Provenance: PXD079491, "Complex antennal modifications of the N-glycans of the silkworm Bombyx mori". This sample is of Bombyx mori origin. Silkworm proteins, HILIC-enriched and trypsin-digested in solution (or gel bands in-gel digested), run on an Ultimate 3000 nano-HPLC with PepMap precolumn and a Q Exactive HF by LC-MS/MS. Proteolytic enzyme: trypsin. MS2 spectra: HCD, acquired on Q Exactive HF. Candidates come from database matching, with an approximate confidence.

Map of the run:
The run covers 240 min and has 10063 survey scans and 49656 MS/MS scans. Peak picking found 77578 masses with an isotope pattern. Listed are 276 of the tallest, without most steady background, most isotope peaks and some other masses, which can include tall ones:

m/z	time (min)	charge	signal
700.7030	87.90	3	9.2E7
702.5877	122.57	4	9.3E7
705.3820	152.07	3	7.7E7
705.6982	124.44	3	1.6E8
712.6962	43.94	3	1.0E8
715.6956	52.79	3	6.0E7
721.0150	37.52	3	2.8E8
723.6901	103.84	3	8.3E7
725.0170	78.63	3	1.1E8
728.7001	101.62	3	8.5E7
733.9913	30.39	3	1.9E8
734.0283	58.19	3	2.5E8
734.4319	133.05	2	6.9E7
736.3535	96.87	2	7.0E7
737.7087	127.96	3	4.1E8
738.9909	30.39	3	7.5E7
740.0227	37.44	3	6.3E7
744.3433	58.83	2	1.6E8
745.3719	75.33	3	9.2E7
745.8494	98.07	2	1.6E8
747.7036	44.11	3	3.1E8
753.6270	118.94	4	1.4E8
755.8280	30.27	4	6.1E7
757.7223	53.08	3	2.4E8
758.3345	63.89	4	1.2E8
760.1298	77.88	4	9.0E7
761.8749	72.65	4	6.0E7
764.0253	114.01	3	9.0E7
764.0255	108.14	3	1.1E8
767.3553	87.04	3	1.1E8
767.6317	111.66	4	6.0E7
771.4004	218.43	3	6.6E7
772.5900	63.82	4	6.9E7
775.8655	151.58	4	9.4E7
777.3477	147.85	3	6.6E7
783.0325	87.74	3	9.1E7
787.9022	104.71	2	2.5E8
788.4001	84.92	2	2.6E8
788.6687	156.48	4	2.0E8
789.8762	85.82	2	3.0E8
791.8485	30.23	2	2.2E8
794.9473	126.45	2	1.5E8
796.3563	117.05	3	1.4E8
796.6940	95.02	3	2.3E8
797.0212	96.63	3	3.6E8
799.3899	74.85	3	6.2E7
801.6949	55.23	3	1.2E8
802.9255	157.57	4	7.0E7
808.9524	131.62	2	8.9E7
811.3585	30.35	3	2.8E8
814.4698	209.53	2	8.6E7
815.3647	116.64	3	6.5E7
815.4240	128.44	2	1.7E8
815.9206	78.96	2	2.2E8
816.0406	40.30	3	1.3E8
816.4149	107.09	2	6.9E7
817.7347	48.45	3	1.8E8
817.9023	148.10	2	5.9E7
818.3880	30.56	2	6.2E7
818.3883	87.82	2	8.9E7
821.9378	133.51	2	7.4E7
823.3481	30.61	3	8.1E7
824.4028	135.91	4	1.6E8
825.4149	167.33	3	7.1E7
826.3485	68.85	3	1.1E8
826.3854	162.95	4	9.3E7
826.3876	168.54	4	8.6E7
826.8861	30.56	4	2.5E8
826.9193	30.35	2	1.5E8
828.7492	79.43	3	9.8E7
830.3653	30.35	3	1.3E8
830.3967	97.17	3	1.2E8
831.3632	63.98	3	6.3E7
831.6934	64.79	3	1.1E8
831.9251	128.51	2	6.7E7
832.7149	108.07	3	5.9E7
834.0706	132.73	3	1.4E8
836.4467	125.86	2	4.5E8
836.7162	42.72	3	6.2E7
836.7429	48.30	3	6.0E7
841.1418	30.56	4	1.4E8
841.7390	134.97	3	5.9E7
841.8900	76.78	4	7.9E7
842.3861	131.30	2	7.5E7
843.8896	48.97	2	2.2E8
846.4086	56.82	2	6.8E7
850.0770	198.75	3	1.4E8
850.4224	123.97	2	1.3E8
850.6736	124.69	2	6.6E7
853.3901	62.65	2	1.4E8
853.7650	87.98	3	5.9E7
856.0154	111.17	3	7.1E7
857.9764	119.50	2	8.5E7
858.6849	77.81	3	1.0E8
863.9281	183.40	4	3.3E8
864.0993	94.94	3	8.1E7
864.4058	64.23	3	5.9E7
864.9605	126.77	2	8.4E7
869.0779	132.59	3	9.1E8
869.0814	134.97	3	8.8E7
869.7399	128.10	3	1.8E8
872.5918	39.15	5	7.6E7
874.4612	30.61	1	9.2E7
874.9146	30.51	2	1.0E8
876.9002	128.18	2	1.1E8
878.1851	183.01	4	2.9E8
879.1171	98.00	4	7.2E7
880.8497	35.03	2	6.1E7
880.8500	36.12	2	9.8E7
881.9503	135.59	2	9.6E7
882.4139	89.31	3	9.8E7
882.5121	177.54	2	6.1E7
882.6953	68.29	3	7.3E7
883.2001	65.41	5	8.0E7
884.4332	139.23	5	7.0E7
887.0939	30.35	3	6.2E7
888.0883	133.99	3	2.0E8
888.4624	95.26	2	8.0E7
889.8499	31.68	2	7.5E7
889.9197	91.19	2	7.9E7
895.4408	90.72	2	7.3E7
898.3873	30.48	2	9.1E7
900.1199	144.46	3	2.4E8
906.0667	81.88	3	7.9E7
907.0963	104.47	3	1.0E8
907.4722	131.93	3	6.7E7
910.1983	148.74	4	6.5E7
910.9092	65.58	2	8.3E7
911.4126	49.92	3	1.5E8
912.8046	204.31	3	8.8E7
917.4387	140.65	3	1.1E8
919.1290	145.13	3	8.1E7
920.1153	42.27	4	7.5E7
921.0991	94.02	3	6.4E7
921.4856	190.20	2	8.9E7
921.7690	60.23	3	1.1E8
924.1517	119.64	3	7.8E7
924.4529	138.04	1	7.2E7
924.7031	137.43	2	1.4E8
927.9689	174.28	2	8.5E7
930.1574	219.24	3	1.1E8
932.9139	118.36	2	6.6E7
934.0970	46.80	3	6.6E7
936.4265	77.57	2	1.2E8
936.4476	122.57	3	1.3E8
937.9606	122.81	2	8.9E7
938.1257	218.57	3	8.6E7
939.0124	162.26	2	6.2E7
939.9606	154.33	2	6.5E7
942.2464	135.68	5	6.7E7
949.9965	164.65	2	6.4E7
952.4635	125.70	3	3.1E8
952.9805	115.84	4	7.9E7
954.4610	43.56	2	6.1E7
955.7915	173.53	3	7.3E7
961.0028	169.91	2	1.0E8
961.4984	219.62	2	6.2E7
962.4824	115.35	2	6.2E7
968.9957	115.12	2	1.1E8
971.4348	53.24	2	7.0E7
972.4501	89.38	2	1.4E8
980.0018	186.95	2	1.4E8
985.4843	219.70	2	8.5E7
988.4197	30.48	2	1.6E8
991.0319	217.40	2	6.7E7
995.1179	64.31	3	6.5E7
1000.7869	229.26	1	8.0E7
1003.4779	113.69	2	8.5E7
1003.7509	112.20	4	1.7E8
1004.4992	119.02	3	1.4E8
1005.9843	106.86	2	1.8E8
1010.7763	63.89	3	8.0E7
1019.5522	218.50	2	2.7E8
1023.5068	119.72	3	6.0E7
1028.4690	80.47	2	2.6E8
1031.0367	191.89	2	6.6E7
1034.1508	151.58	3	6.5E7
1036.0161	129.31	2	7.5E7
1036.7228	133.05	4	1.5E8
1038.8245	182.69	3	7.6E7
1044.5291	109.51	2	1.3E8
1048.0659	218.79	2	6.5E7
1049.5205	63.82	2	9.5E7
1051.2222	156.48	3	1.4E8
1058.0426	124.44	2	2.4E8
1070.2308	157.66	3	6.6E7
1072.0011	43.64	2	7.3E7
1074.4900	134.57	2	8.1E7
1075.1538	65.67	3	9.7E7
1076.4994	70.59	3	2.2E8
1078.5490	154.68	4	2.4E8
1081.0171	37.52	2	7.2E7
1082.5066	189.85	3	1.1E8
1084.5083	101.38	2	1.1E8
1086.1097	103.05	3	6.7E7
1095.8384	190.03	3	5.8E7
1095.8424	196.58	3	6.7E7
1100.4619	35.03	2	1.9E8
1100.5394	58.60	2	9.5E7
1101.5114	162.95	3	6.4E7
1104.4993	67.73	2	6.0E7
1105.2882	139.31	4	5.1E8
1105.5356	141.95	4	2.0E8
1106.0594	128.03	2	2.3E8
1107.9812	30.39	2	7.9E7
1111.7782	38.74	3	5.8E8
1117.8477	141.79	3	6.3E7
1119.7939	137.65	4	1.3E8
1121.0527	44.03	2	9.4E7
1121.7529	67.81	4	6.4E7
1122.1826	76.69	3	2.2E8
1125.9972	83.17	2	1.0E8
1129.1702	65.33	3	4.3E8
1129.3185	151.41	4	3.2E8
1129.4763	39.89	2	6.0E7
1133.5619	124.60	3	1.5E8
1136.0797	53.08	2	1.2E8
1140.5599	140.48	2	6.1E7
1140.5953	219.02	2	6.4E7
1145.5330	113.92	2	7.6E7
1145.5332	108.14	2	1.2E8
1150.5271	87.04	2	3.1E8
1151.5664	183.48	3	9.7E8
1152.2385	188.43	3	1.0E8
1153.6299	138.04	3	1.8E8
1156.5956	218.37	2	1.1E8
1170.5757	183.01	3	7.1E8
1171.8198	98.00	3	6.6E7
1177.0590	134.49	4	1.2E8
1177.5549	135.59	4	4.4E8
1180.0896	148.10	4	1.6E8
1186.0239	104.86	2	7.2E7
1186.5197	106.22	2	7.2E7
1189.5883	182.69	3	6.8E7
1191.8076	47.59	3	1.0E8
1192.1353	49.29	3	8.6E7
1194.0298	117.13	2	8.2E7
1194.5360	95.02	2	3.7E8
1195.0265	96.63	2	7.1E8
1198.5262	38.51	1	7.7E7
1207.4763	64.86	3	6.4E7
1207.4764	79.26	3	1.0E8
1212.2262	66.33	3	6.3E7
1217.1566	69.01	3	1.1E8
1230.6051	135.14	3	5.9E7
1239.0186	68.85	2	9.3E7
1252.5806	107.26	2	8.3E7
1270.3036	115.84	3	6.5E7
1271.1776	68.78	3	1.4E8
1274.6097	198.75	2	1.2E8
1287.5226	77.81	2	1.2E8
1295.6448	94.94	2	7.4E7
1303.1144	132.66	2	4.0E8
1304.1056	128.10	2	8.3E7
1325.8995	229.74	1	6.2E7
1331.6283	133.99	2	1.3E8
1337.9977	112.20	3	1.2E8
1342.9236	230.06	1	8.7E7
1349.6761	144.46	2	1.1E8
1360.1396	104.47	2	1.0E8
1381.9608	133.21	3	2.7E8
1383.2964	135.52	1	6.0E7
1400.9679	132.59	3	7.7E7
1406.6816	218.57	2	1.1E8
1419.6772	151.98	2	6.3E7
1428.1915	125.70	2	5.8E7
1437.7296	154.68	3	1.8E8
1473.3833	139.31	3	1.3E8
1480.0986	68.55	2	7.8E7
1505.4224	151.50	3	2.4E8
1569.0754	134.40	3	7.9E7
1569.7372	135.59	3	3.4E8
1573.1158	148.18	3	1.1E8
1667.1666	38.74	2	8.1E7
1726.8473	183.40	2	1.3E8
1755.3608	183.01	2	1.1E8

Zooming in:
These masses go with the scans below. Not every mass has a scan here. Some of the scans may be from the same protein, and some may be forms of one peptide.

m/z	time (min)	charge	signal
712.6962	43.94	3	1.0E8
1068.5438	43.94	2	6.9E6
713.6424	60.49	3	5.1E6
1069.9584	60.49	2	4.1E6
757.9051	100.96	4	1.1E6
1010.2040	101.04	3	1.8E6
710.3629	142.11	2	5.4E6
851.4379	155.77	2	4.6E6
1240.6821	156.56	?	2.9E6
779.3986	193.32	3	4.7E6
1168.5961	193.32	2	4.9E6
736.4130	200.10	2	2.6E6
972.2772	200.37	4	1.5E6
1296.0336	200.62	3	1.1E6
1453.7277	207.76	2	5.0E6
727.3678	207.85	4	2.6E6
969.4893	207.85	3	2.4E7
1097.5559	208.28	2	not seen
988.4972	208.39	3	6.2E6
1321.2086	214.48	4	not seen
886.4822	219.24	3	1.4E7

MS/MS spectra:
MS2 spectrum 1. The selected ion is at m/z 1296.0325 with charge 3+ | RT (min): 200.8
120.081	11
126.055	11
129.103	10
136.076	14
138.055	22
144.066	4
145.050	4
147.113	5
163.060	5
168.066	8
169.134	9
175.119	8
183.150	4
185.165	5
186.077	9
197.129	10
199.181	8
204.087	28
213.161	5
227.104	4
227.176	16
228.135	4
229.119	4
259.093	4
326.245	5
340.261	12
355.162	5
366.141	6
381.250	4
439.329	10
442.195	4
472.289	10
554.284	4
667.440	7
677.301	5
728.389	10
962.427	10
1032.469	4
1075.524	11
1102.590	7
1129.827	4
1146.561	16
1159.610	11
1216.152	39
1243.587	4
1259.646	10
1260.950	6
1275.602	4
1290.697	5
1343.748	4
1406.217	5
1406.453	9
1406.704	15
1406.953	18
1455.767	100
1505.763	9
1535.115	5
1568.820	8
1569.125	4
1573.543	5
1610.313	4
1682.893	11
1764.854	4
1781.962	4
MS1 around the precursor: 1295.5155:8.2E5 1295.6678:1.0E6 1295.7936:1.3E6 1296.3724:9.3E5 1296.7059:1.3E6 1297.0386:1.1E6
What each peak is:
  1455.767 y13
  1216.152 b22²⁺
  1146.561 y10
  227.176 b2
  136.076 imm Y
  340.261 b3
  1159.610 b21²⁺
  1682.893 y15
  1075.524 y9
  728.389 y13²⁺
  1259.646 y11
  197.129 internal-PV
  439.329 b4
  472.289 y4
  169.134 internal-PV-CO
  175.119 y1
  199.181 a2
  1102.590 b20²⁺
  667.440 b6
  213.161 internal-IV
  326.245 internal-LIV
  185.165 internal-IV-CO
  677.301 internal-PAQDHQ
  229.119 internal-LD
  1781.962 y16
  1343.748 b12
  228.135 y4-NH3²⁺
  381.250 internal-PVIA
  1610.313 y29²⁺
Call: LLIVLDPAQDHQPITEASYVNIPVIALC(+57.02)NTDSPLR
Reliability: strong, 90%
From: Small ribosomal subunit protein uS2 (Q5UAP4)

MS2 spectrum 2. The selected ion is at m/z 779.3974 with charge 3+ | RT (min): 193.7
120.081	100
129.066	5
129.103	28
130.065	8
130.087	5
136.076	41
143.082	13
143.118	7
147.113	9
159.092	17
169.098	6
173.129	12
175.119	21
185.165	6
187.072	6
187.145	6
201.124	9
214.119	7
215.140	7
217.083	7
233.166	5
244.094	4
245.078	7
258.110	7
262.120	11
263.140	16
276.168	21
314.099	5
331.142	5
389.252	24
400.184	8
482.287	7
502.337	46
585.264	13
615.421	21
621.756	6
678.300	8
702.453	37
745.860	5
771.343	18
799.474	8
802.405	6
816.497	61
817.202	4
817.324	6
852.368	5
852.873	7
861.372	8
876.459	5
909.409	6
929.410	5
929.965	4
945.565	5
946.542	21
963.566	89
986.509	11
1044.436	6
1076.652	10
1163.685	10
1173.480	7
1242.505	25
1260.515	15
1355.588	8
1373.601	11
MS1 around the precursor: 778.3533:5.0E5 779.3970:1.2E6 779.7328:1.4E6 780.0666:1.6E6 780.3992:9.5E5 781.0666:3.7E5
What each peak is:
  120.081 imm F
  963.566 y8
  816.497 y7
  502.337 y4
  702.453 y6
  1242.505 b13-H2O
  389.252 y3
  175.119 y1
  946.542 y8-NH3
  276.168 y2
  615.421 y5
  771.343 b8
  159.092 imm W
  1260.515 b13
  585.264 b7
  143.082 b2
  173.129 internal-SI-CO
  1373.601 b14
  262.120 internal-FN
  1076.652 y9
  1163.685 y10
  201.124 internal-SI
  1355.588 b14-H2O
  799.474 y7-NH3
  400.184 b5
  1173.480 b12
  214.119 b3
  215.140 internal-IT
  258.110 internal-AGE
  482.287 y8²⁺
  245.078 internal-DE
  217.083 internal-TD
  1044.436 b11
  187.145 internal-IT-CO
  187.072 internal-GE
  129.066 internal-AG
  876.459 y15²⁺
  929.410 b10
  244.094 internal-GEG
Call: AAAGEGQWGTDESIFNSILITR
Reliability: very strong, 99%
From: Annexin (692381, Q9NL61)

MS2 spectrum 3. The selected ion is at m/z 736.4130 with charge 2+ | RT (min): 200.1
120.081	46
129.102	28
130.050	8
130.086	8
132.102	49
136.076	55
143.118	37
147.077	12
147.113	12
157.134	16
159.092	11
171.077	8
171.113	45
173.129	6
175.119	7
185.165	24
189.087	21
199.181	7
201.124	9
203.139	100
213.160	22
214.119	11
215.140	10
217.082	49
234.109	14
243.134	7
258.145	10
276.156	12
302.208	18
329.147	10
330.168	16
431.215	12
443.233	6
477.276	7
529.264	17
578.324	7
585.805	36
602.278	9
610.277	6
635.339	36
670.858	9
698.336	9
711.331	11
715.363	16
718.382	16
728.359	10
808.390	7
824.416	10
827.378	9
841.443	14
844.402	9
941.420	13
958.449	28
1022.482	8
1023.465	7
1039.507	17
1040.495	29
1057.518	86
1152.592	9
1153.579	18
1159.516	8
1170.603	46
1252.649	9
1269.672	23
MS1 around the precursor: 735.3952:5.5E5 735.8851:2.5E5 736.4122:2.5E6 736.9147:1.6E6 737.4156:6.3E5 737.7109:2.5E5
What each peak is:
  203.139 y2
  1057.518 b10
  132.102 y1
  217.082 b2
  1170.603 b11
  171.113 internal-VA
  143.118 internal-VA-CO
  1040.495 b10-NH3
  958.449 b9
  185.165 internal-VI-CO
  1269.672 b12
  213.160 internal-VI
  189.087 a2
  302.208 y3
  1153.579 b11-NH3
  1039.507 b10-H2O
  330.168 b3
  715.363 b7
  941.420 b9-NH3
  431.215 b4
  214.119 internal-NV
  215.140 internal-LT
  1252.649 b12-NH3
  844.402 b8
  1152.592 b11-H2O
  602.278 b6
  698.336 b7-NH3
  827.378 b8-NH3
  243.134 internal-EL
Call: SELTGNLENVIVAL
Reliability: very strong, 99%
From: Annexin (692381, Q9NL61)

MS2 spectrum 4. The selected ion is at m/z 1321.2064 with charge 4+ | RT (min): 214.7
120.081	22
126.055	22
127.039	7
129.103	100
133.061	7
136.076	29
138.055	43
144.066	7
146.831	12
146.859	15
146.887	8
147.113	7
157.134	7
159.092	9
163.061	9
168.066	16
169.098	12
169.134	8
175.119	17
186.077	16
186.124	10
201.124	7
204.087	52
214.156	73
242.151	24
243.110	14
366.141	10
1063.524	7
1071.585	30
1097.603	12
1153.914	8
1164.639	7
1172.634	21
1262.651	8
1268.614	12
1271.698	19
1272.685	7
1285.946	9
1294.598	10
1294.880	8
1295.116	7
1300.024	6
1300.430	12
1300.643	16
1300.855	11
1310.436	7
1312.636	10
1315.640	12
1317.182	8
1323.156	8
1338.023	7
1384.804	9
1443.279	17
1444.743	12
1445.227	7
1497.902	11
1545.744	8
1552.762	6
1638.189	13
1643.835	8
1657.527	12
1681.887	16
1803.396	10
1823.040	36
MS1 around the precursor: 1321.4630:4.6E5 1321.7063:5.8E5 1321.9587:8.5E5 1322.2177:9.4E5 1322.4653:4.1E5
What each peak is: none made
Call: unidentified

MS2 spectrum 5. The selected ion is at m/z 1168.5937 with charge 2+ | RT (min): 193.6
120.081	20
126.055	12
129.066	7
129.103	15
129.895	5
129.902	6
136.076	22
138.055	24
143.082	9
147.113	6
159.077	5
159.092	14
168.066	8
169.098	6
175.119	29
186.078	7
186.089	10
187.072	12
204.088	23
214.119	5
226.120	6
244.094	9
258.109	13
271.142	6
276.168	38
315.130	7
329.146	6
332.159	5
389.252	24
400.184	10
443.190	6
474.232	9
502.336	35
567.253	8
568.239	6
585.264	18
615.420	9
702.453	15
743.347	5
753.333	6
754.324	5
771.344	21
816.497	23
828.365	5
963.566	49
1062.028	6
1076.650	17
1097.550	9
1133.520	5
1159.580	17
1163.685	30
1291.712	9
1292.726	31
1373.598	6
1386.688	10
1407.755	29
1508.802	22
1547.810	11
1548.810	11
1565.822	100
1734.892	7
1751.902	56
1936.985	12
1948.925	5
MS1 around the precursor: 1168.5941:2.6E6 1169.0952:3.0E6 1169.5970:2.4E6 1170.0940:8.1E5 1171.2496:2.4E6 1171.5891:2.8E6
The same neutral mass as scan 2, at another charge and at about the same time. Recurring here: that scan's y3, y4, y5, y6, y7, y8, y9 and y10.
What each peak is:
  1565.822 y14
  1751.902 y15
  963.566 y8
  276.168 y2
  502.336 y4
  1292.726 y11
  1163.685 y10
  175.119 y1
  1407.755 y12
  389.252 y3
  816.497 y7
  1508.802 y13
  771.344 b8
  120.081 imm F
  585.264 b7
  1076.650 y9
  1159.580 precursor-H2O²⁺
  702.453 y6
  159.092 imm W
  258.109 internal-AGE
  1936.985 y17
  187.072 internal-GE
  1548.810 y14-H2O+i
  1547.810 y14-H2O
  400.184 b5
  186.089 internal-GQ
  244.094 internal-GEG
  1097.550 y20²⁺
  615.420 y5
  143.082 b2
  567.253 b7-H2O
  129.066 internal-AG
  315.130 internal-EGQ
  753.333 b8-H2O
  271.142 b4
  329.146 internal-AAGE
  1062.028 y19²⁺
  1373.598 b14
  568.239 b7-NH3
  828.365 b9
  214.119 b3
  159.077 internal-GT
  754.324 b8-NH3
  743.347 a8
Call: AAAGEGQWGTDESIFNSILITR
Reliability: very strong, 99%
From: Annexin (692381, Q9NL61)

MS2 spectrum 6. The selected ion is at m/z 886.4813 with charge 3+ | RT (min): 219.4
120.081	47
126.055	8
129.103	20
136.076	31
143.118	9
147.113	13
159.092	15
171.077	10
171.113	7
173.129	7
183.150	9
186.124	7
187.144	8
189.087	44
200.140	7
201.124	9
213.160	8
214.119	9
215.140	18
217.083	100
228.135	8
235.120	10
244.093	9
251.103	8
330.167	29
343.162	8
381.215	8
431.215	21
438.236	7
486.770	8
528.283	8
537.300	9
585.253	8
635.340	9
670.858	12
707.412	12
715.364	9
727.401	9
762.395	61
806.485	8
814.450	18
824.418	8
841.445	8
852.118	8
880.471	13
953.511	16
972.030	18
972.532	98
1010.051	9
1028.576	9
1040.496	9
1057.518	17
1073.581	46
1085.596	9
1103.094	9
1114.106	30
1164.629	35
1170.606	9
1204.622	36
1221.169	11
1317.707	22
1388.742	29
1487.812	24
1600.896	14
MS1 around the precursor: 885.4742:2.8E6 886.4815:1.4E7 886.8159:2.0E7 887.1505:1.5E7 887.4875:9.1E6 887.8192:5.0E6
Against scan 3, this peptide measures about 1185.61 Da heavier. The peaks in common include that scan's b2, b3, b4, b7, b10 and b11. Shifted by that mass: that scan's y1 to 1317.707 (y11 here), y2 to 1388.742 (y12 here), y3 to 1487.812 (y13 here).
What each peak is:
  217.083 b2
  972.532 y8
  762.395 y6
  120.081 imm F
  1073.581 y9
  189.087 a2
  1204.622 y10
  1164.629 y21²⁺
  136.076 imm Y
  1114.106 y20²⁺
  1388.742 y12
  330.167 b3
  1487.812 y13
  1317.707 y11
  431.215 b4
  129.103 y1-H2O
  814.450 y22³⁺
  215.140 internal-LT
  972.030 y17²⁺
  1057.518 b10
  1600.896 y14
  880.471 precursor-H2O³⁺
  147.113 y1
  1221.169 y22²⁺
  235.120 internal-PH
  1028.576 y18²⁺
  1170.606 b11
  201.124 y2-NH3
  715.364 b7
  143.118 internal-VA-CO
  214.119 internal-NV
  1085.596 y19²⁺
  244.093 internal-EN
  1040.496 b10-NH3
  537.300 y9²⁺
  528.283 y4
  187.144 internal-LT-CO
  381.215 y3
  486.770 y8²⁺
  585.253 b6-NH3
  343.162 internal-ENV
  228.135 internal-NL
  213.160 internal-VI
  200.140 y2-H2O
  171.113 internal-VA
  186.124 internal-NV-CO
Call: SELTGNLENVIVALMTPLPHFYAK
Reliability: very strong, 99%
From: Annexin (692381, Q9NL61)

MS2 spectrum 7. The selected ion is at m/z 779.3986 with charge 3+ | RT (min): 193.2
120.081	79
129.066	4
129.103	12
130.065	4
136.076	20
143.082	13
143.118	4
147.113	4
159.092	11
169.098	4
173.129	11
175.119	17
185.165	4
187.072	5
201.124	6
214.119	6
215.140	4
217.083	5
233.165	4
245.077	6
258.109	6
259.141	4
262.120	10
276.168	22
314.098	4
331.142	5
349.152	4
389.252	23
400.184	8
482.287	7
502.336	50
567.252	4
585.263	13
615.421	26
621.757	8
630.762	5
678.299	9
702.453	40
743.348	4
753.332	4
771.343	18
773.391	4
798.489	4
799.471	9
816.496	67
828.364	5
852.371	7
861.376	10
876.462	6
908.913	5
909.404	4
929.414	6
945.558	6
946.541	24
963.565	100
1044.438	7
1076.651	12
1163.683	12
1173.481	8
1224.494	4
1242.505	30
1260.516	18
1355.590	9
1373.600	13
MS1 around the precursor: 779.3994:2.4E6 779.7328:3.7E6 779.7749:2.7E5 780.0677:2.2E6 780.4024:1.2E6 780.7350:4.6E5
The same neutral mass as scan 5, at another charge and at about the same time. Shared peaks include that scan's y3, y4, y5, y6, y7, y8, y9 and y10.
What each peak is:
  963.565 y8
  120.081 imm F
  816.496 y7
  502.336 y4
  702.453 y6
  1242.505 b13-H2O
  615.421 y5
  946.541 y8-NH3
  389.252 y3
  276.168 y2
  1260.516 b13
  771.343 b8
  175.119 y1
  585.263 b7
  1373.600 b14
  143.082 b2
  1076.651 y9
  1163.683 y10
  159.092 imm W
  173.129 internal-SI-CO
  262.120 internal-FN
  799.471 y7-NH3
  1355.590 b14-H2O
  400.184 b5
  1173.481 b12
  1044.438 b11
  482.287 y8²⁺
  258.109 internal-AGE
  214.119 b3
  876.462 y15²⁺
  245.077 internal-DE
  201.124 internal-SI
  945.558 y8-H2O
  929.414 b10
  217.083 internal-TD
  187.072 internal-GE
  331.142 internal-FNS-H2O
  828.364 b9
  798.489 y7-H2O
  753.332 b8-H2O
  215.140 internal-IT
  773.391 precursor-H2O³⁺
  129.066 internal-AG
  743.348 a8
  259.141 y2-NH3
  567.252 b7-H2O
  349.152 internal-FNS
Call: AAAGEGQWGTDESIFNSILITR
Reliability: very strong, 99%
From: Annexin (692381, Q9NL61)

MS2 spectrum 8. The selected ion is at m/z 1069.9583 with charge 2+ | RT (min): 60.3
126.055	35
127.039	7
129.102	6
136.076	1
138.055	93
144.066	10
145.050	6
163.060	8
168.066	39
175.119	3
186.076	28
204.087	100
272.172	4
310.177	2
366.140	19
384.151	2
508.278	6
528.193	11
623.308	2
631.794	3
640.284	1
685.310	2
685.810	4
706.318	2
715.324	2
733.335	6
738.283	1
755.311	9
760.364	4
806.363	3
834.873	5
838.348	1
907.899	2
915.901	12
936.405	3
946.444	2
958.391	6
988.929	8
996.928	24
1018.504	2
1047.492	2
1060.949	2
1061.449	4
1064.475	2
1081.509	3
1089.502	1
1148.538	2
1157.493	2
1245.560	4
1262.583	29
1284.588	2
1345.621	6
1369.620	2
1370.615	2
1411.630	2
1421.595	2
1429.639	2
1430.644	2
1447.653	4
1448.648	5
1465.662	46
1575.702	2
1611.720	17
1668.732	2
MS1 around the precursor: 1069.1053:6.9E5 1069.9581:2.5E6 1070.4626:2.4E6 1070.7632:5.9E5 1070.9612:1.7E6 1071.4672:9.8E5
What each peak is:
  204.087 HexNAc oxonium
  138.055 HexNAc fragment oxonium
  1465.662 Y1
  168.066 HexNAc-2H2O oxonium
  1262.583 Y0
  186.076 HexNAc-H2O oxonium
  996.928 Y4²⁺
  366.140 HexHexNAc oxonium
  1611.720 Y1+Fuc
  915.901 Y3²⁺
  528.193 Hex2HexNAc oxonium
  144.066 HexNAc fragment oxonium
  755.311 b6
  508.278 y4
  733.335 Y1²⁺
  834.873 Y2²⁺
  760.364 y6
  806.363 Y1+Fuc²⁺
  631.794 Y0²⁺
  1081.509 b9
  1668.732 Y2
  1047.492 y8
  946.444 y7
  623.308 y5
  907.899 Y2+Fuc²⁺
  1148.538 y9
  1064.475 b9-NH3
  310.177 y2
  136.076 imm Y
  640.284 b5
  738.283 b6-NH3
Call: N(+876.32)TTWHDPTKY
Reliability: strong, 90%
From: Uncharacterized protein (101738895, A0A8R2APU8)

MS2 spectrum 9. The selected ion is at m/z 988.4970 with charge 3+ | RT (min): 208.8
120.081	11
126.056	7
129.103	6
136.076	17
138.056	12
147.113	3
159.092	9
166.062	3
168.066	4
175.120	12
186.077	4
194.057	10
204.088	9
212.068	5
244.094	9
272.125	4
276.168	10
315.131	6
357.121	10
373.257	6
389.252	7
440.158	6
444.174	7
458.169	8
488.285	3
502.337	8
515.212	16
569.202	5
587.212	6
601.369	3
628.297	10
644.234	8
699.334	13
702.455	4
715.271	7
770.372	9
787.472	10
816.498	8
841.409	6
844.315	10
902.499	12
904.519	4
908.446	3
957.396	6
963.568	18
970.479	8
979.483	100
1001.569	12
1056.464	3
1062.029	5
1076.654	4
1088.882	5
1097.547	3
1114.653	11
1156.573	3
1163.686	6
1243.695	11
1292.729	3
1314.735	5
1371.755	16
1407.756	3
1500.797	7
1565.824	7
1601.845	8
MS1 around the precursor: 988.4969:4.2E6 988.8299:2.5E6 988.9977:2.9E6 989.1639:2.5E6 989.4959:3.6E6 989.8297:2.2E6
Relative to scan 7, this peptide measures about 627.30 Da heavier. Recurring here: that scan's y2, y3, y4, y6, y7, y8, y9 and y10. Moved by the same mass: scan 7's b2 to 770.372 (b8 here), b3 to 841.409 (b9 here).
What each peak is:
  963.568 y8
  515.212 b5
  699.334 b7
  175.120 y1
  120.081 imm F
  276.168 y2
  628.297 b6
  159.092 imm W
  244.094 b2
  770.372 b8
  502.337 y4
  816.498 y7
  389.252 y3
  1565.824 y14
  444.174 b4
  1163.686 y10
  841.409 b9
  315.131 b3
  1062.029 y19²⁺
  1076.654 y9
  702.455 y6
  272.125 internal-AEA
  1292.729 y11
  1097.547 y20²⁺
  1407.756 y12
Call: (+57.02)-ADAEALAAAGEGQWGTDESIFNSILITR
Reliability: moderate, 75%
Alternative assignments: something unlisted (very weak, 25%)
From: Annexin (692381, Q9NL61), if the peptide is right

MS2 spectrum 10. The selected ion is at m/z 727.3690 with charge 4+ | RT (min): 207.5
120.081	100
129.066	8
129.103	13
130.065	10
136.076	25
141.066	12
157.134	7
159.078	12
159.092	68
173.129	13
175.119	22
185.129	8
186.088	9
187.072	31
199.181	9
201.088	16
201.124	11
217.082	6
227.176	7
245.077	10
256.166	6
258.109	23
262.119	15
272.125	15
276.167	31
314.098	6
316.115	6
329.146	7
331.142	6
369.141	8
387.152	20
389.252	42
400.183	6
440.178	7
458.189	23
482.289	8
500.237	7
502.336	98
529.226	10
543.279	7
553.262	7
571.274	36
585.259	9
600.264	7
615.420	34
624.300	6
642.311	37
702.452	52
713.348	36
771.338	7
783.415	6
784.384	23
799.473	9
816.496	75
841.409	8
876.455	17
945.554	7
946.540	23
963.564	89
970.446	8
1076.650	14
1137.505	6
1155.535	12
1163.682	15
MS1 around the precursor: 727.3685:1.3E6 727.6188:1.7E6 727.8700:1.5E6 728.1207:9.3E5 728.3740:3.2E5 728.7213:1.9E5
Relative to scan 7, the neutral mass is about 570.27 Da heavier. The peaks in common include scan 7's y5, y6, y7, y8, y8²⁺, y9, y10 and y15²⁺. Shifted by that mass: that scan's b2 to 713.348 (b8 here), b3 to 784.384 (b9 here), b5 to 970.446 (b11 here), b7 to 1155.535 (b13 here).
What each peak is:
  120.081 imm F
  502.336 y4
  963.564 y8
  816.496 y7
  159.092 imm W
  702.452 y6
  389.252 y3
  642.311 b7
  713.348 b8
  571.274 b6
  615.420 y5
  276.167 y2
  187.072 b2
  458.189 b5
  784.384 b9
  258.109 b3
  946.540 y8-NH3
  175.119 y1
  387.152 b4
  876.455 y15²⁺
  201.088 internal-AE
  1163.682 y10
  272.125 internal-AEA
  262.119 internal-FN
  1076.650 y9
  173.129 internal-SI-CO
  159.078 a2
  1155.535 b13
  201.124 internal-SI
  245.077 internal-DE
  799.473 y7-NH3
  199.181 internal-IL-CO
  186.088 internal-GQ
  970.446 b11
  369.141 b4-H2O
  185.129 internal-AL
  841.409 b10
  129.066 internal-AG
  482.289 y8²⁺
  553.262 b6-H2O
  329.146 internal-AAGE
  945.554 y8-H2O
  543.279 a6
  227.176 internal-IL
  157.134 internal-AL-CO
  440.178 b5-H2O
  316.115 internal-DAE
  256.166 internal-ALA
  624.300 b7-H2O
  217.082 internal-TD
  783.415 y14²⁺
Call: ADAEALAAAGEGQWGTDESIFNSILITR
Reliability: very strong, 99%
From: Annexin (692381, Q9NL61)

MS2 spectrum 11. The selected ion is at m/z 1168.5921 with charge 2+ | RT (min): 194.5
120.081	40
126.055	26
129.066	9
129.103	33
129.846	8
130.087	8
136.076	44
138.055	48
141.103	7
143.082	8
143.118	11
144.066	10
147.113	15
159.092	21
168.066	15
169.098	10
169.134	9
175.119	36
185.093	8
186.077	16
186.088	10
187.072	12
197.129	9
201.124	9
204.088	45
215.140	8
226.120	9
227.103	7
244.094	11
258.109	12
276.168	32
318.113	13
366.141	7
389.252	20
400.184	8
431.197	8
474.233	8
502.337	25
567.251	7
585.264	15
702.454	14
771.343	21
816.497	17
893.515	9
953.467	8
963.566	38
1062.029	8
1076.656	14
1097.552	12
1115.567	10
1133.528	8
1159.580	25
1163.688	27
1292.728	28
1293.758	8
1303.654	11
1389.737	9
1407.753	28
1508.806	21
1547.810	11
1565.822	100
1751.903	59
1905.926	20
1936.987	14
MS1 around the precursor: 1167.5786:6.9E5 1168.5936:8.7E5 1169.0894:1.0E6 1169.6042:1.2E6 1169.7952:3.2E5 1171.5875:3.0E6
The same neutral mass as scan 2, at another charge. Recurring here: scan 2's y2, y3, y4, y6, y7, y8, y9 and y10.
What each peak is:
  1565.822 y14
  1751.903 y15
  120.081 imm F
  963.566 y8
  175.119 y1
  276.168 y2
  1292.728 y11
  1407.753 y12
  1163.688 y10
  502.337 y4
  1159.580 precursor-H2O²⁺
  771.343 b8
  1508.806 y13
  159.092 imm W
  389.252 y3
  816.497 y7
  585.264 b7
  702.454 y6
  1076.656 y9
  1936.987 y17
  258.109 internal-AGE
  1097.552 y20²⁺
  187.072 internal-GE
  1547.810 y14-H2O
  244.094 internal-GEG
  186.088 internal-GQ
  129.066 internal-AG
  197.129 internal-IT-H2O
  1389.737 y12-H2O
  201.124 internal-SI
  400.184 b5
  1062.029 y19²⁺
  215.140 internal-IT
  143.082 b2
  567.251 b7-H2O
Call: AAAGEGQWGTDESIFNSILITR
Reliability: very strong, 99%
From: Annexin (692381, Q9NL61)

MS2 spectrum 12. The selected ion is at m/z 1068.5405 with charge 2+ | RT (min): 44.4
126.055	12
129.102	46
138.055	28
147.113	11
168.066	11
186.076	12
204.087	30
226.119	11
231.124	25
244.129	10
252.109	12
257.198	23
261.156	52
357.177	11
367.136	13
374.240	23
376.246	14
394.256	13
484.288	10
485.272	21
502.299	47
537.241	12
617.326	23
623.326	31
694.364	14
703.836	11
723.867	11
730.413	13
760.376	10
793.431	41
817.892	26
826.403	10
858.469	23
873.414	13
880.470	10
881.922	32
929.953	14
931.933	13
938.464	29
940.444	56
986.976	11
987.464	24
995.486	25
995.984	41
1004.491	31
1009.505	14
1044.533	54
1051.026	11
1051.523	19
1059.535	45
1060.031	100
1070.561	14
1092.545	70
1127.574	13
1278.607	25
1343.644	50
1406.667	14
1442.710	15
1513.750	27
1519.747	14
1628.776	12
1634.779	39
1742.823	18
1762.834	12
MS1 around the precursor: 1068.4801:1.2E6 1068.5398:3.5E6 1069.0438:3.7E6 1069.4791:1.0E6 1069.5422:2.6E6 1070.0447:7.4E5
What each peak is:
  1060.031 precursor-NH3²⁺
  940.444 y15²⁺
  261.156 y2
  129.102 y1-H2O
  1059.535 precursor-H2O²⁺
  995.984 y16-NH3²⁺
  1634.779 y13-NH3
  881.922 b14²⁺
  1004.491 y16²⁺
  938.464 b15²⁺
  817.892 y13-NH3²⁺
  995.486 b16²⁺
  617.326 y5
  374.240 y3
  485.272 b4
  929.953 b15-NH3²⁺
  1406.667 y11-NH3
  1519.747 b12
  931.933 y15-NH3²⁺
  1127.574 y9-H2O
  873.414 b14-NH3²⁺
  1762.834 b14
  147.113 y1
  703.836 y11-NH3²⁺
  357.177 internal-ENI
  986.976 b16-NH3²⁺
  826.403 y13²⁺
  244.129 y2-NH3
  760.376 b12²⁺
Call: QKVEDLMFRNEEENINK
Reliability: strong, 90%
From: CAP-Gly domain-containing protein (A0A8R2GBP8)

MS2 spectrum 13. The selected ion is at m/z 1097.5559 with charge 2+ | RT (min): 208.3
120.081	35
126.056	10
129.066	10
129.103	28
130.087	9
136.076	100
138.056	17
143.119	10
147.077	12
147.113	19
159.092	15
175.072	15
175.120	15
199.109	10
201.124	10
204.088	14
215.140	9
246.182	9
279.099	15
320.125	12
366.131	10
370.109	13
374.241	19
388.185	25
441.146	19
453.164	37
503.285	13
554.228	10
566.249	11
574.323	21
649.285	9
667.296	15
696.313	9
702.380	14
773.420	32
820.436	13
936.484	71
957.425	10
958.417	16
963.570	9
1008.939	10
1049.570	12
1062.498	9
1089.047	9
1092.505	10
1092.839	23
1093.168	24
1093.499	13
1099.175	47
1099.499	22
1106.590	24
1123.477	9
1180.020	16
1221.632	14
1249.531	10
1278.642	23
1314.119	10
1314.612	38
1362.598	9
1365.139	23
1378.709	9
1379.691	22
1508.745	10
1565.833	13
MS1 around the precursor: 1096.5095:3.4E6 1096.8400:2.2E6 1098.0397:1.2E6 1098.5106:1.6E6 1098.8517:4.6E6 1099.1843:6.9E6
What each peak is:
  120.081 imm F
  159.092 imm W
  175.120 y1
  1565.833 y14
  129.066 b2
  1089.047 precursor-NH3²⁺
  963.570 y8
Call: AGEGQWGTDESIFNSILITR
Reliability: very weak, 30%
Alternative assignments: FPC(+57.02)QRRAQFILQGDAC(+57.02)VK (very weak, 5%); something unlisted (moderate, 65%)
Another sequence also explains some of the peaks.
From: Annexin (692381, Q9NL61), if the peptide is right

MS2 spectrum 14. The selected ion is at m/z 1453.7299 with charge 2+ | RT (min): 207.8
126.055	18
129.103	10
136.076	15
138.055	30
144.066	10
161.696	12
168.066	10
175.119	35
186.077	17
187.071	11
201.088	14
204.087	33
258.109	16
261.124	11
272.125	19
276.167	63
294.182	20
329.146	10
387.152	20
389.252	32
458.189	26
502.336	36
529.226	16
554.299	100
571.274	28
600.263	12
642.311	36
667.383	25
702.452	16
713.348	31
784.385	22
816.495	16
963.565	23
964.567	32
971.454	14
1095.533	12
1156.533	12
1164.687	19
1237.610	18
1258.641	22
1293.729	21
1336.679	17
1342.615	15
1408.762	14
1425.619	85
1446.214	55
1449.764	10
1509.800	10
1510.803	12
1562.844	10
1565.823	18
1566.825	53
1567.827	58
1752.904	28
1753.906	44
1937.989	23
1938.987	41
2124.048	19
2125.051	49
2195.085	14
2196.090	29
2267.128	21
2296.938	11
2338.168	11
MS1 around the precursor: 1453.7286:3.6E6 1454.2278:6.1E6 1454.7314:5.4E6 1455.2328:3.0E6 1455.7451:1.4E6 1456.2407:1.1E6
Same neutral mass as scan 10, in a different charge state and at about the same time. Shared peaks include that scan's b9, y1, y2, y3, y4, y6, y7 and y8.
What each peak is:
  276.167 y2
  642.311 b7
  502.336 y4
  175.119 y1
  389.252 y3
  713.348 b8
  571.274 b6
  458.189 b5
  963.565 y8
  784.385 b9
  387.152 b4
  272.125 internal-AEA
  1565.823 y14
  702.452 y6
  258.109 b3
  816.495 y7
  187.071 b2
  329.146 internal-AAGE
Call: ADAEALAAAGEGQWGTDESIFNSILITR
Reliability: very strong, 99%
From: Annexin (692381, Q9NL61)

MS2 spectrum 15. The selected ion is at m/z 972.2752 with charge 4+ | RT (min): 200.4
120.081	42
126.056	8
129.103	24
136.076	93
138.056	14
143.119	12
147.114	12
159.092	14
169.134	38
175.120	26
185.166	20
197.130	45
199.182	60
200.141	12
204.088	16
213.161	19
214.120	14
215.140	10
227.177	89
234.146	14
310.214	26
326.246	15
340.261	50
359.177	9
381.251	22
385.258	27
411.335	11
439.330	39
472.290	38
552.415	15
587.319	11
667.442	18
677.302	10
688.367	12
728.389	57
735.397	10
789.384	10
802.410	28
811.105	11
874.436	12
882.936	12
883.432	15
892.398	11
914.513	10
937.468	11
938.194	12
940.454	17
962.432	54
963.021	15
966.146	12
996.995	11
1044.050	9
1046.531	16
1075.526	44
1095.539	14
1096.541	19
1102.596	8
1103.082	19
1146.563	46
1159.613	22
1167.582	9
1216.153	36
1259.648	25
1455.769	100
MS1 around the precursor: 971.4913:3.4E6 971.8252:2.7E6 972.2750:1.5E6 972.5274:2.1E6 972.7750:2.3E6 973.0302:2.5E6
The same neutral mass as scan 1, in a different charge state and at about the same time. Recurring here: that scan's b22²⁺, y1, y4, y9, y10, y11, y13 and y13²⁺.
What each peak is:
  1455.769 y13
  136.076 imm Y
  227.177 b2
  199.182 a2
  728.389 y13²⁺
  962.432 y8
  340.261 b3
  1146.563 y10
  197.130 internal-PV
  1075.526 y9
  439.330 b4
  169.134 internal-PV-CO
  472.290 y4
  1216.153 b22²⁺
  802.410 y7
  385.258 y3
  175.120 y1
  310.214 internal-IPV
  1259.648 y11
  1159.613 b21²⁺
  381.251 internal-PVIA
  185.166 internal-IV-CO
  213.161 internal-IV
  667.442 b6
  552.415 b5
  326.246 internal-LIV
  214.120 internal-VN
  688.367 y6
  587.319 y5
  411.335 a4
  215.140 internal-IT
  677.302 internal-PAQDHQ
  1044.050 b19-H2O²⁺
  1102.596 b20²⁺
Call: LLIVLDPAQDHQPITEASYVNIPVIALC(+57.02)NTDSPLR
Reliability: very strong, 99%
From: Small ribosomal subunit protein uS2 (Q5UAP4)

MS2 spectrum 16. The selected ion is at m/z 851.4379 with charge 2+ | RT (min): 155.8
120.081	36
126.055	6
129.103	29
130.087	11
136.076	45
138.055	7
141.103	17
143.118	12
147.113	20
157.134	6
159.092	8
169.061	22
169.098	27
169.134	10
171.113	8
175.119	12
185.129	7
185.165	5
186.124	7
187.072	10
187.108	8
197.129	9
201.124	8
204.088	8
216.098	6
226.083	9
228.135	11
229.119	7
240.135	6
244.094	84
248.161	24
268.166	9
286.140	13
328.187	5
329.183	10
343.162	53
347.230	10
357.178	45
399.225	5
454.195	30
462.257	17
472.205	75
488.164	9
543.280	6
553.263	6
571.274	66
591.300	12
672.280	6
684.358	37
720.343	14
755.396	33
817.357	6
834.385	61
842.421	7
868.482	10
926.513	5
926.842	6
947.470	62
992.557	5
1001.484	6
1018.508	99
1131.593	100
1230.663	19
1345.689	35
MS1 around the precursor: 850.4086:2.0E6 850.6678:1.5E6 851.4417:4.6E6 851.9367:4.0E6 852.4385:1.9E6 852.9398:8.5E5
What each peak is:
  1131.593 y10
  1018.508 y9
  244.094 b3
  472.205 b5
  571.274 b6
  947.470 y8
  834.385 y7
  343.162 internal-GGLD
  357.178 b4
  684.358 b7
  1345.689 y12
  755.396 b8
  454.195 b5-H2O
  129.103 y1-H2O
  248.161 y2
  169.061 b2-H2O
  147.113 y1
  1230.663 y11
  462.257 y4
  720.343 y6
  286.140 internal-GLD
  143.118 internal-GL-CO
  591.300 y5
  228.135 internal-LN
  130.087 y1-NH3
  347.230 y3
  187.072 b2
  329.183 a4
  868.482 b9
  226.083 b3-H2O
  488.164 internal-NEED
  171.113 internal-GL
  201.124 internal-VT
  185.129 internal-LA
  229.119 internal-LD
  842.421 precursor-H2O²⁺
  553.263 b6-H2O
  543.280 a6
  1001.484 y9-NH3
  817.357 y7-NH3
  157.134 internal-LA-CO
  216.098 a3
  399.225 internal-DVLA
  328.187 internal-LDV
Call: (+42.01)-SGGLDVLALNEEDVTK
Reliability: very strong, 99%
From: Small ribosomal subunit protein uS2 (Q5UAP4)

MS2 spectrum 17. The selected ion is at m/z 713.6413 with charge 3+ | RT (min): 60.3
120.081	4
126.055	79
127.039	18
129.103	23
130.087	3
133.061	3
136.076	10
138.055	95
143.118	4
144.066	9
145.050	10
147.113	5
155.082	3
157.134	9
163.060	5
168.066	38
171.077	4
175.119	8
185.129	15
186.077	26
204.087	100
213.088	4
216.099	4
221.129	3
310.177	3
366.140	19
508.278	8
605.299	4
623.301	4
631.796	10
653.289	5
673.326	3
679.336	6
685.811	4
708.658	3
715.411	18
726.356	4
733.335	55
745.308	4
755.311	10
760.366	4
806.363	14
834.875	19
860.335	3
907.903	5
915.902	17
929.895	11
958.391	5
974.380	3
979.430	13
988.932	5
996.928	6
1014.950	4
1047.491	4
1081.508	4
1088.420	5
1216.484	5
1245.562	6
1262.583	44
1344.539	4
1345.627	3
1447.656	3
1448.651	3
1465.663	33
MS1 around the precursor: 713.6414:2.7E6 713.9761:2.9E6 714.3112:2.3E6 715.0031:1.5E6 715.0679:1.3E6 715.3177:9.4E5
What each peak is:
  204.087 HexNAc oxonium
  138.055 HexNAc fragment oxonium
  733.335 Y1²⁺
  1262.583 Y0
  168.066 HexNAc-2H2O oxonium
  1465.663 Y1
  186.077 HexNAc-H2O oxonium
  834.875 Y2²⁺
  366.140 HexHexNAc oxonium
  915.902 Y3²⁺
  806.363 Y1+Fuc²⁺
  631.796 Y0²⁺
  755.311 b6
  136.076 imm Y
  144.066 HexNAc fragment oxonium
  508.278 y4
  996.928 Y4²⁺
  907.903 Y2+Fuc²⁺
  1081.508 b9
  760.366 y6
  623.301 y5
  213.088 internal-DP
  605.299 y5-H2O
  216.099 b2
  1047.491 y8
  310.177 y2
Call: N(+876.32)TTWHDPTKY
Reliability: strong, 90%
From: Uncharacterized protein (101738895, A0A8R2APU8)

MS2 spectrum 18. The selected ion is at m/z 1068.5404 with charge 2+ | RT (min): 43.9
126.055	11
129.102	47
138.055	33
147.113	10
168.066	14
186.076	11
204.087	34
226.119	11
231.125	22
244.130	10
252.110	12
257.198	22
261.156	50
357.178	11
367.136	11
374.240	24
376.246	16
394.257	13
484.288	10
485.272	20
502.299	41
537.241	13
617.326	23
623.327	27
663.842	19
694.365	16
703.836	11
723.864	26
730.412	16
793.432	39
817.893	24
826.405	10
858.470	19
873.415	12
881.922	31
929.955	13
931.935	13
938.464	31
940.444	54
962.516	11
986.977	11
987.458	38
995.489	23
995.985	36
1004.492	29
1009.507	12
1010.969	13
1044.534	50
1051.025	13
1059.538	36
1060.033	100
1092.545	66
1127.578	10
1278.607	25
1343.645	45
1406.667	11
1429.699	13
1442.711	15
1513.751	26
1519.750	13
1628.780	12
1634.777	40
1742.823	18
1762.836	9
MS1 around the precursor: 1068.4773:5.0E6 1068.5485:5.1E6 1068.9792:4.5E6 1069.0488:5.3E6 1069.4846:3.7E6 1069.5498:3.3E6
The same precursor as scan 12. The peaks in common include that scan's b16²⁺, y1, y2, y3, y5, y13²⁺, y15²⁺ and y16²⁺.
What each peak is:
  940.444 y15²⁺
  261.156 y2
  129.102 y1-H2O
  1634.777 y13-NH3
  1059.538 precursor-H2O²⁺
  995.985 y16-NH3²⁺
  881.922 b14²⁺
  938.464 b15²⁺
  1004.492 y16²⁺
  817.893 y13-NH3²⁺
  374.240 y3
  617.326 y5
  995.489 b16²⁺
  485.272 b4
  931.935 y15-NH3²⁺
  1519.750 b12
  357.178 internal-ENI
  703.836 y11-NH3²⁺
  826.405 y13²⁺
  147.113 y1
  244.130 y2-NH3
  1762.836 b14
Call: QKVEDLMFRNEEENINK
Reliability: strong, 90%
From: CAP-Gly domain-containing protein (A0A8R2GBP8)

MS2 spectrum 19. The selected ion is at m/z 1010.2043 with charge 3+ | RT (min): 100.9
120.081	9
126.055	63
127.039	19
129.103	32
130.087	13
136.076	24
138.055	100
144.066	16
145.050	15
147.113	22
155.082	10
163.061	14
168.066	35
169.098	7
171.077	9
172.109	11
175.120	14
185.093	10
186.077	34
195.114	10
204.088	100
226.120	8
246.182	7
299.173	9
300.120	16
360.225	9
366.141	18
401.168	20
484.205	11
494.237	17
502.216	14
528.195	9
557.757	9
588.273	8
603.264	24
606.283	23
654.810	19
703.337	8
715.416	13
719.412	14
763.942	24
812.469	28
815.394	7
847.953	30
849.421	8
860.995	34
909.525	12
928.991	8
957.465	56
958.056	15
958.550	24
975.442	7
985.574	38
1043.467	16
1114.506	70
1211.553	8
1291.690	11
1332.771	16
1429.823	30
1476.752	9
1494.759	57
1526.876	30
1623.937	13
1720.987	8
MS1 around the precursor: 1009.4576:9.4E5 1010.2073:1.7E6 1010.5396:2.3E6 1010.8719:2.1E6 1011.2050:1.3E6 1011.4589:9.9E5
What each peak is:
  1114.506 b11
  985.574 y9
  860.995 y16²⁺
  129.103 y1-H2O
  1429.823 y13
  1526.876 y14
  812.469 y15²⁺
  763.942 y14²⁺
  603.264 b6-H2O
  958.550 y18²⁺+i
  606.283 b12²⁺
  147.113 y1
  401.168 b4-H2O
  654.810 b13²⁺
  494.237 internal-PSTHA
  1043.467 b10
  300.120 b3-H2O
  1332.771 y12
  958.056 y18²⁺
  502.216 b5-H2O
  130.087 y1-NH3
  1623.937 y15
  715.416 y13²⁺
  909.525 y17²⁺
  360.225 y3
  557.757 b11²⁺
  1211.553 b12
  703.337 b14²⁺
  1720.987 y16
  246.182 y2
Call: (+42.01)-SSTTTTPSTHAPPPPPPPLHPQTSLVNVK
Reliability: strong, 90%
From: Actin maturation protease (A0A8R2AQD4)

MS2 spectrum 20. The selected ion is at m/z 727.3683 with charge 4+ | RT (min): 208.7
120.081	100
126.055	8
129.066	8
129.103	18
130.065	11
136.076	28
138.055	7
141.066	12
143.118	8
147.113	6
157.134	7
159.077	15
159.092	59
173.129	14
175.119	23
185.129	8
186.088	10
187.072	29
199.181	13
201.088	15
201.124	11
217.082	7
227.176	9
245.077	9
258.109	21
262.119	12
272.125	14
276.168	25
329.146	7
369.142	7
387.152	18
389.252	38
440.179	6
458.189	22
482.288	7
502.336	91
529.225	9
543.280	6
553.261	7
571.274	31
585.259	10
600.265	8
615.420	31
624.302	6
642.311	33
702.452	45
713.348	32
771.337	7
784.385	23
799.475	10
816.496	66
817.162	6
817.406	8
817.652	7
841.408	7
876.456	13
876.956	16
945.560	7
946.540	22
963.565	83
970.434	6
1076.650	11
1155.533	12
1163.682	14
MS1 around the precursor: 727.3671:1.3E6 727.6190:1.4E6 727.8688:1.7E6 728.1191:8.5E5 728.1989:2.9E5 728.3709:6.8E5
The same neutral mass as scan 14, in a different charge state. Recurring here: that scan's b9, y1, y2, y3, y4, y6, y7 and y8.
What each peak is:
  120.081 imm F
  502.336 y4
  963.565 y8
  816.496 y7
  159.092 imm W
  702.452 y6
  389.252 y3
  642.311 b7
  713.348 b8
  615.420 y5
  571.274 b6
  187.072 b2
  276.168 y2
  175.119 y1
  784.385 b9
  458.189 b5
  946.540 y8-NH3
  258.109 b3
  387.152 b4
  876.956 y15²⁺+i
  201.088 internal-AE
  159.077 a2
  173.129 internal-SI-CO
  1163.682 y10
  272.125 internal-AEA
  876.456 y15²⁺
  199.181 internal-IL-CO
  262.119 internal-FN
  1155.533 b13
  1076.650 y9
  201.124 internal-SI
  799.475 y7-NH3
  186.088 internal-GQ
  227.176 internal-IL
  245.077 internal-DE
  129.066 internal-AG
  185.129 internal-AL
  482.288 y8²⁺
  945.560 y8-H2O
  841.408 b10
  553.261 b6-H2O
  217.082 internal-TD
  329.146 internal-AAGE
  157.134 internal-AL-CO
  369.142 b4-H2O
  440.179 b5-H2O
  624.302 b7-H2O
  543.280 a6
Call: ADAEALAAAGEGQWGTDESIFNSILITR
Reliability: very strong, 99%
From: Annexin (692381, Q9NL61)

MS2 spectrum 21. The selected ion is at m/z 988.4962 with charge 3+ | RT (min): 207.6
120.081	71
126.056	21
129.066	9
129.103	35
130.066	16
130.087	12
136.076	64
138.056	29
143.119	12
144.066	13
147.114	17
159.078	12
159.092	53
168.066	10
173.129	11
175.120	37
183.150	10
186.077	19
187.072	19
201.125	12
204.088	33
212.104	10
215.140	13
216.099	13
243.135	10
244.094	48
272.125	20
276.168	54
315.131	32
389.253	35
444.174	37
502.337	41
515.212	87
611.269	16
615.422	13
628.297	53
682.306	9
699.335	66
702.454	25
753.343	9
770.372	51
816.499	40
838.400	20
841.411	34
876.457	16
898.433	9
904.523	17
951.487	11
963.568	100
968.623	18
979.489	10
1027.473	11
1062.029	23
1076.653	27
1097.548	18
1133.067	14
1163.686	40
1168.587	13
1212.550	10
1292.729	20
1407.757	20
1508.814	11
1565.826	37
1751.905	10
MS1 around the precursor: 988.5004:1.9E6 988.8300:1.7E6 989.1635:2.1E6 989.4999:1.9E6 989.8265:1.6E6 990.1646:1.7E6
Compared with scan 10, the neutral mass is about 57.02 Da heavier. Recurring here: scan 10's y4, y5, y6, y7, y8, y9, y10 and y15²⁺. Moved by the same mass: that scan's b2 to 244.094, b3 to 315.131, b4 to 444.174, b5 to 515.212, b6 to 628.297.
What each peak is:
  963.568 y8
  515.212 b5
  120.081 imm F
  699.335 b7
  276.168 y2
  159.092 imm W
  628.297 b6
  770.372 b8
  244.094 b2
  502.337 y4
  816.499 y7
  1163.686 y10
  175.120 y1
  444.174 b4
  1565.826 y14
  389.253 y3
  841.411 b9
  315.131 b3
  1076.653 y9
  702.454 y6
  1062.029 y19²⁺
  1292.729 y11
  1407.757 y12
  272.125 internal-AEA
  187.072 internal-DA
  1097.548 y20²⁺
  876.457 y15²⁺
  1133.067 y21²⁺
  215.140 internal-IT
  216.099 a2
  615.422 y5
  1168.587 y22²⁺
  201.125 internal-SI
  159.078 internal-GT
  1027.473 b11
  173.129 internal-SI-CO
  1508.814 y13
  1751.905 y15
  1212.550 b13
  129.066 b1
  898.433 b10
Call: (+57.02)-ADAEALAAAGEGQWGTDESIFNSILITR
Reliability: moderate, 70%
Alternative assignments: AD(+57.02)AEALAAAGEGQWGTDESIFNSILITR (very weak, 10%); something unlisted (very weak, 20%)
These differ only in where the modification sits.
From: Annexin (692381, Q9NL61), if the peptide is right

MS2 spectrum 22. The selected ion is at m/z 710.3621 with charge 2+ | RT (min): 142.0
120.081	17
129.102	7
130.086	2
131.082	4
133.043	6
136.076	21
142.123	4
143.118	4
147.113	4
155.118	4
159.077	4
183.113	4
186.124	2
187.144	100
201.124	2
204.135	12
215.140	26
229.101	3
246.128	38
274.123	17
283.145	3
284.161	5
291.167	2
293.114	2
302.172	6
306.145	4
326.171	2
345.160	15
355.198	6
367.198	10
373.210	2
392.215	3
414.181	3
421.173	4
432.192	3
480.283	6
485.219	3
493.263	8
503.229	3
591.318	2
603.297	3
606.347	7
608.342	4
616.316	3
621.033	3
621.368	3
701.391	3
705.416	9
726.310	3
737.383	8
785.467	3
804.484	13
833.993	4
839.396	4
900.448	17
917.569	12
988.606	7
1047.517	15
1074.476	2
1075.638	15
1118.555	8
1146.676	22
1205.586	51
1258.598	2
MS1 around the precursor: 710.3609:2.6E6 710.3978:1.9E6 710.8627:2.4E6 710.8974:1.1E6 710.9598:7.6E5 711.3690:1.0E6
What each peak is:
  187.144 a2
  1205.586 y10
  215.140 b2
  136.076 imm Y
  900.448 y7
  120.081 imm F
  1047.517 y8
  204.135 y2
  367.198 y3
  1118.555 y9
  737.383 y6
  129.102 y1-H2O
  480.283 y4
  355.198 b4-H2O
  302.172 b3
  284.161 b3-H2O
  608.342 y5
  147.113 y1
  131.082 internal-SA-CO
  159.077 internal-SA
  183.113 internal-IS-H2O
  421.173 internal-YEQ
  306.145 internal-SAF
  603.297 y10²⁺
  130.086 y1-NH3
  591.318 y5-NH3
  186.124 y2-H2O
  201.124 internal-IS
  293.114 internal-YE
  373.210 b4
Call: TISAFYEQLYGK
Reliability: very strong, 99%
From: Annexin (692381, Q9NL61)
Likely also present: C(+57.02)LASAIVVITTSGK [z=2] - b2 274.123, y3 291.167, b3 345.160, y4 392.215, b4 432.192, y5 493.263, b5 503.229, y6 606.347, b6 616.316, y7 705.416, y8 804.484, y9 917.569, y10 988.606, y11 1075.638, y12 1146.676

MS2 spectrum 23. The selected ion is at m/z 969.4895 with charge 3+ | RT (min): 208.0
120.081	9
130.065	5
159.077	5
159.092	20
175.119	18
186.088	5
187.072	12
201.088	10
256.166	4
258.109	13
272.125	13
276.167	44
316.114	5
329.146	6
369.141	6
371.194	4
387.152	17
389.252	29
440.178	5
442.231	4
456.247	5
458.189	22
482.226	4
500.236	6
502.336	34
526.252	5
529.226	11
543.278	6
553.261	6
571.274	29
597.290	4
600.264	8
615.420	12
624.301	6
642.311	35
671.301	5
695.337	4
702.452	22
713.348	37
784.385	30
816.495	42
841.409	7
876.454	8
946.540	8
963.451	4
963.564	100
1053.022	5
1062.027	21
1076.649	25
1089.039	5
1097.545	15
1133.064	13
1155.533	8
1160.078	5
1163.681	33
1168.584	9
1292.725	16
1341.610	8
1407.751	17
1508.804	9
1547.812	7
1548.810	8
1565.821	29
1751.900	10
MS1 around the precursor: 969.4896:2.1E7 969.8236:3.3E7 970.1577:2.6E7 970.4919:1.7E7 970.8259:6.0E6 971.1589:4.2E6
The same neutral mass as scan 10, at another charge and at about the same time. Recurring here: that scan's y4, y5, y6, y7, y8, y9, y10 and y15²⁺.
What each peak is:
  963.564 y8
  276.167 y2
  816.495 y7
  713.348 b8
  642.311 b7
  502.336 y4
  1163.681 y10
  784.385 b9
  389.252 y3
  571.274 b6
  1565.821 y14
  1076.649 y9
  702.452 y6
  458.189 b5
  1062.027 y19²⁺
  159.092 imm W
  175.119 y1
  1407.751 y12
  387.152 b4
  1292.725 y11
  1097.545 y20²⁺
  258.109 b3
  1133.064 y21²⁺
  272.125 internal-AEA
  615.420 y5
  187.072 b2
  1751.900 y15
  201.088 internal-AE
  1508.804 y13
  1168.584 y22²⁺
  120.081 imm F
  1155.533 b13
  1548.810 y14-H2O+i
  876.454 y15²⁺
  946.540 y8-NH3
  1341.610 b14
  841.409 b10
  1547.812 y14-H2O
  369.141 b4-H2O
  329.146 internal-AAGE
  553.261 b6-H2O
  543.278 a6
  624.301 b7-H2O
  440.178 b5-H2O
  316.114 internal-DAE
  1053.022 y19-H2O²⁺
  1160.078 y22-NH3²⁺
  1089.039 y20-NH3²⁺
  186.088 internal-GQ
  159.077 a2
  695.337 b8-H2O
  256.166 internal-ALA
Call: ADAEALAAAGEGQWGTDESIFNSILITR
Reliability: very strong, 99%
From: Annexin (692381, Q9NL61)

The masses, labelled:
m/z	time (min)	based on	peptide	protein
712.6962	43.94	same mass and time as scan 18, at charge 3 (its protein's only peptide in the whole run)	QKVEDLMFRNEEENINK	CAP-Gly domain-containing protein (A0A8R2GBP8) (rests on one peptide)
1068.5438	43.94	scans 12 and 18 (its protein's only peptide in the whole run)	QKVEDLMFRNEEENINK	CAP-Gly domain-containing protein (A0A8R2GBP8) (rests on one peptide)
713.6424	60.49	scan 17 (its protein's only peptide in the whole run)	N(+876.32)TTWHDPTKY	Uncharacterized protein (A0A8R2APU8) (rests on one peptide)
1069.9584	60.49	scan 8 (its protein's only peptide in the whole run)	N(+876.32)TTWHDPTKY	Uncharacterized protein (A0A8R2APU8) (rests on one peptide)
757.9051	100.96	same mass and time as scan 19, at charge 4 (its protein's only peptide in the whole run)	(+42.01)-SSTTTTPSTHAPPPPPPPLHPQTSLVNVK	Actin maturation protease (A0A8R2AQD4) (rests on one peptide)
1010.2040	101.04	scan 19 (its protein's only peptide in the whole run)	(+42.01)-SSTTTTPSTHAPPPPPPPLHPQTSLVNVK	Actin maturation protease (A0A8R2AQD4) (rests on one peptide)
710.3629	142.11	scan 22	TISAFYEQLYGK	Annexin (Q9NL61)
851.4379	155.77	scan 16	(+42.01)-SGGLDVLALNEEDVTK	Small ribosomal subunit protein uS2 (Q5UAP4)
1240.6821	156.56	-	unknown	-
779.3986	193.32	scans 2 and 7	AAAGEGQWGTDESIFNSILITR	Annexin (Q9NL61)
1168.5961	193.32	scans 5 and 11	AAAGEGQWGTDESIFNSILITR	Annexin (Q9NL61)
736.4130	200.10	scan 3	SELTGNLENVIVAL	Annexin (Q9NL61)
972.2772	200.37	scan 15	LLIVLDPAQDHQPITEASYVNIPVIALC(+57.02)NTDSPLR	Small ribosomal subunit protein uS2 (Q5UAP4)
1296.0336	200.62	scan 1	LLIVLDPAQDHQPITEASYVNIPVIALC(+57.02)NTDSPLR	Small ribosomal subunit protein uS2 (Q5UAP4)
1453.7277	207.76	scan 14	ADAEALAAAGEGQWGTDESIFNSILITR	Annexin (Q9NL61)
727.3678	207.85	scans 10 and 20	ADAEALAAAGEGQWGTDESIFNSILITR	Annexin (Q9NL61)
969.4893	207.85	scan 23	ADAEALAAAGEGQWGTDESIFNSILITR	Annexin (Q9NL61)
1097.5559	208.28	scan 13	AGEGQWGTDESIFNSILITR (only a guess)	Annexin (Q9NL61), if the peptide is right
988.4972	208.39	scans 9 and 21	(+57.02)-ADAEALAAAGEGQWGTDESIFNSILITR (uncertain)	Annexin (Q9NL61), if the peptide is right
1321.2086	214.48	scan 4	unknown	-
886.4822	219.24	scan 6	SELTGNLENVIVALMTPLPHFYAK	Annexin (Q9NL61)

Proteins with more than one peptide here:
- Scans 1, 15 and 16: 2 peptides of Small ribosomal subunit protein uS2 (Q5UAP4). These scans cover residues 2-17 and 121-155 of its 306 residues.
- Scans 2, 3, 5, 6, 7, 10, 11, 14, 20, 22 and 23: 5 peptides of Annexin (692381, Q9NL61). These scans cover residues 77-100, 130-141 and 180-207 of its 324 residues. Scans 9, 13 and 21 may belong here too.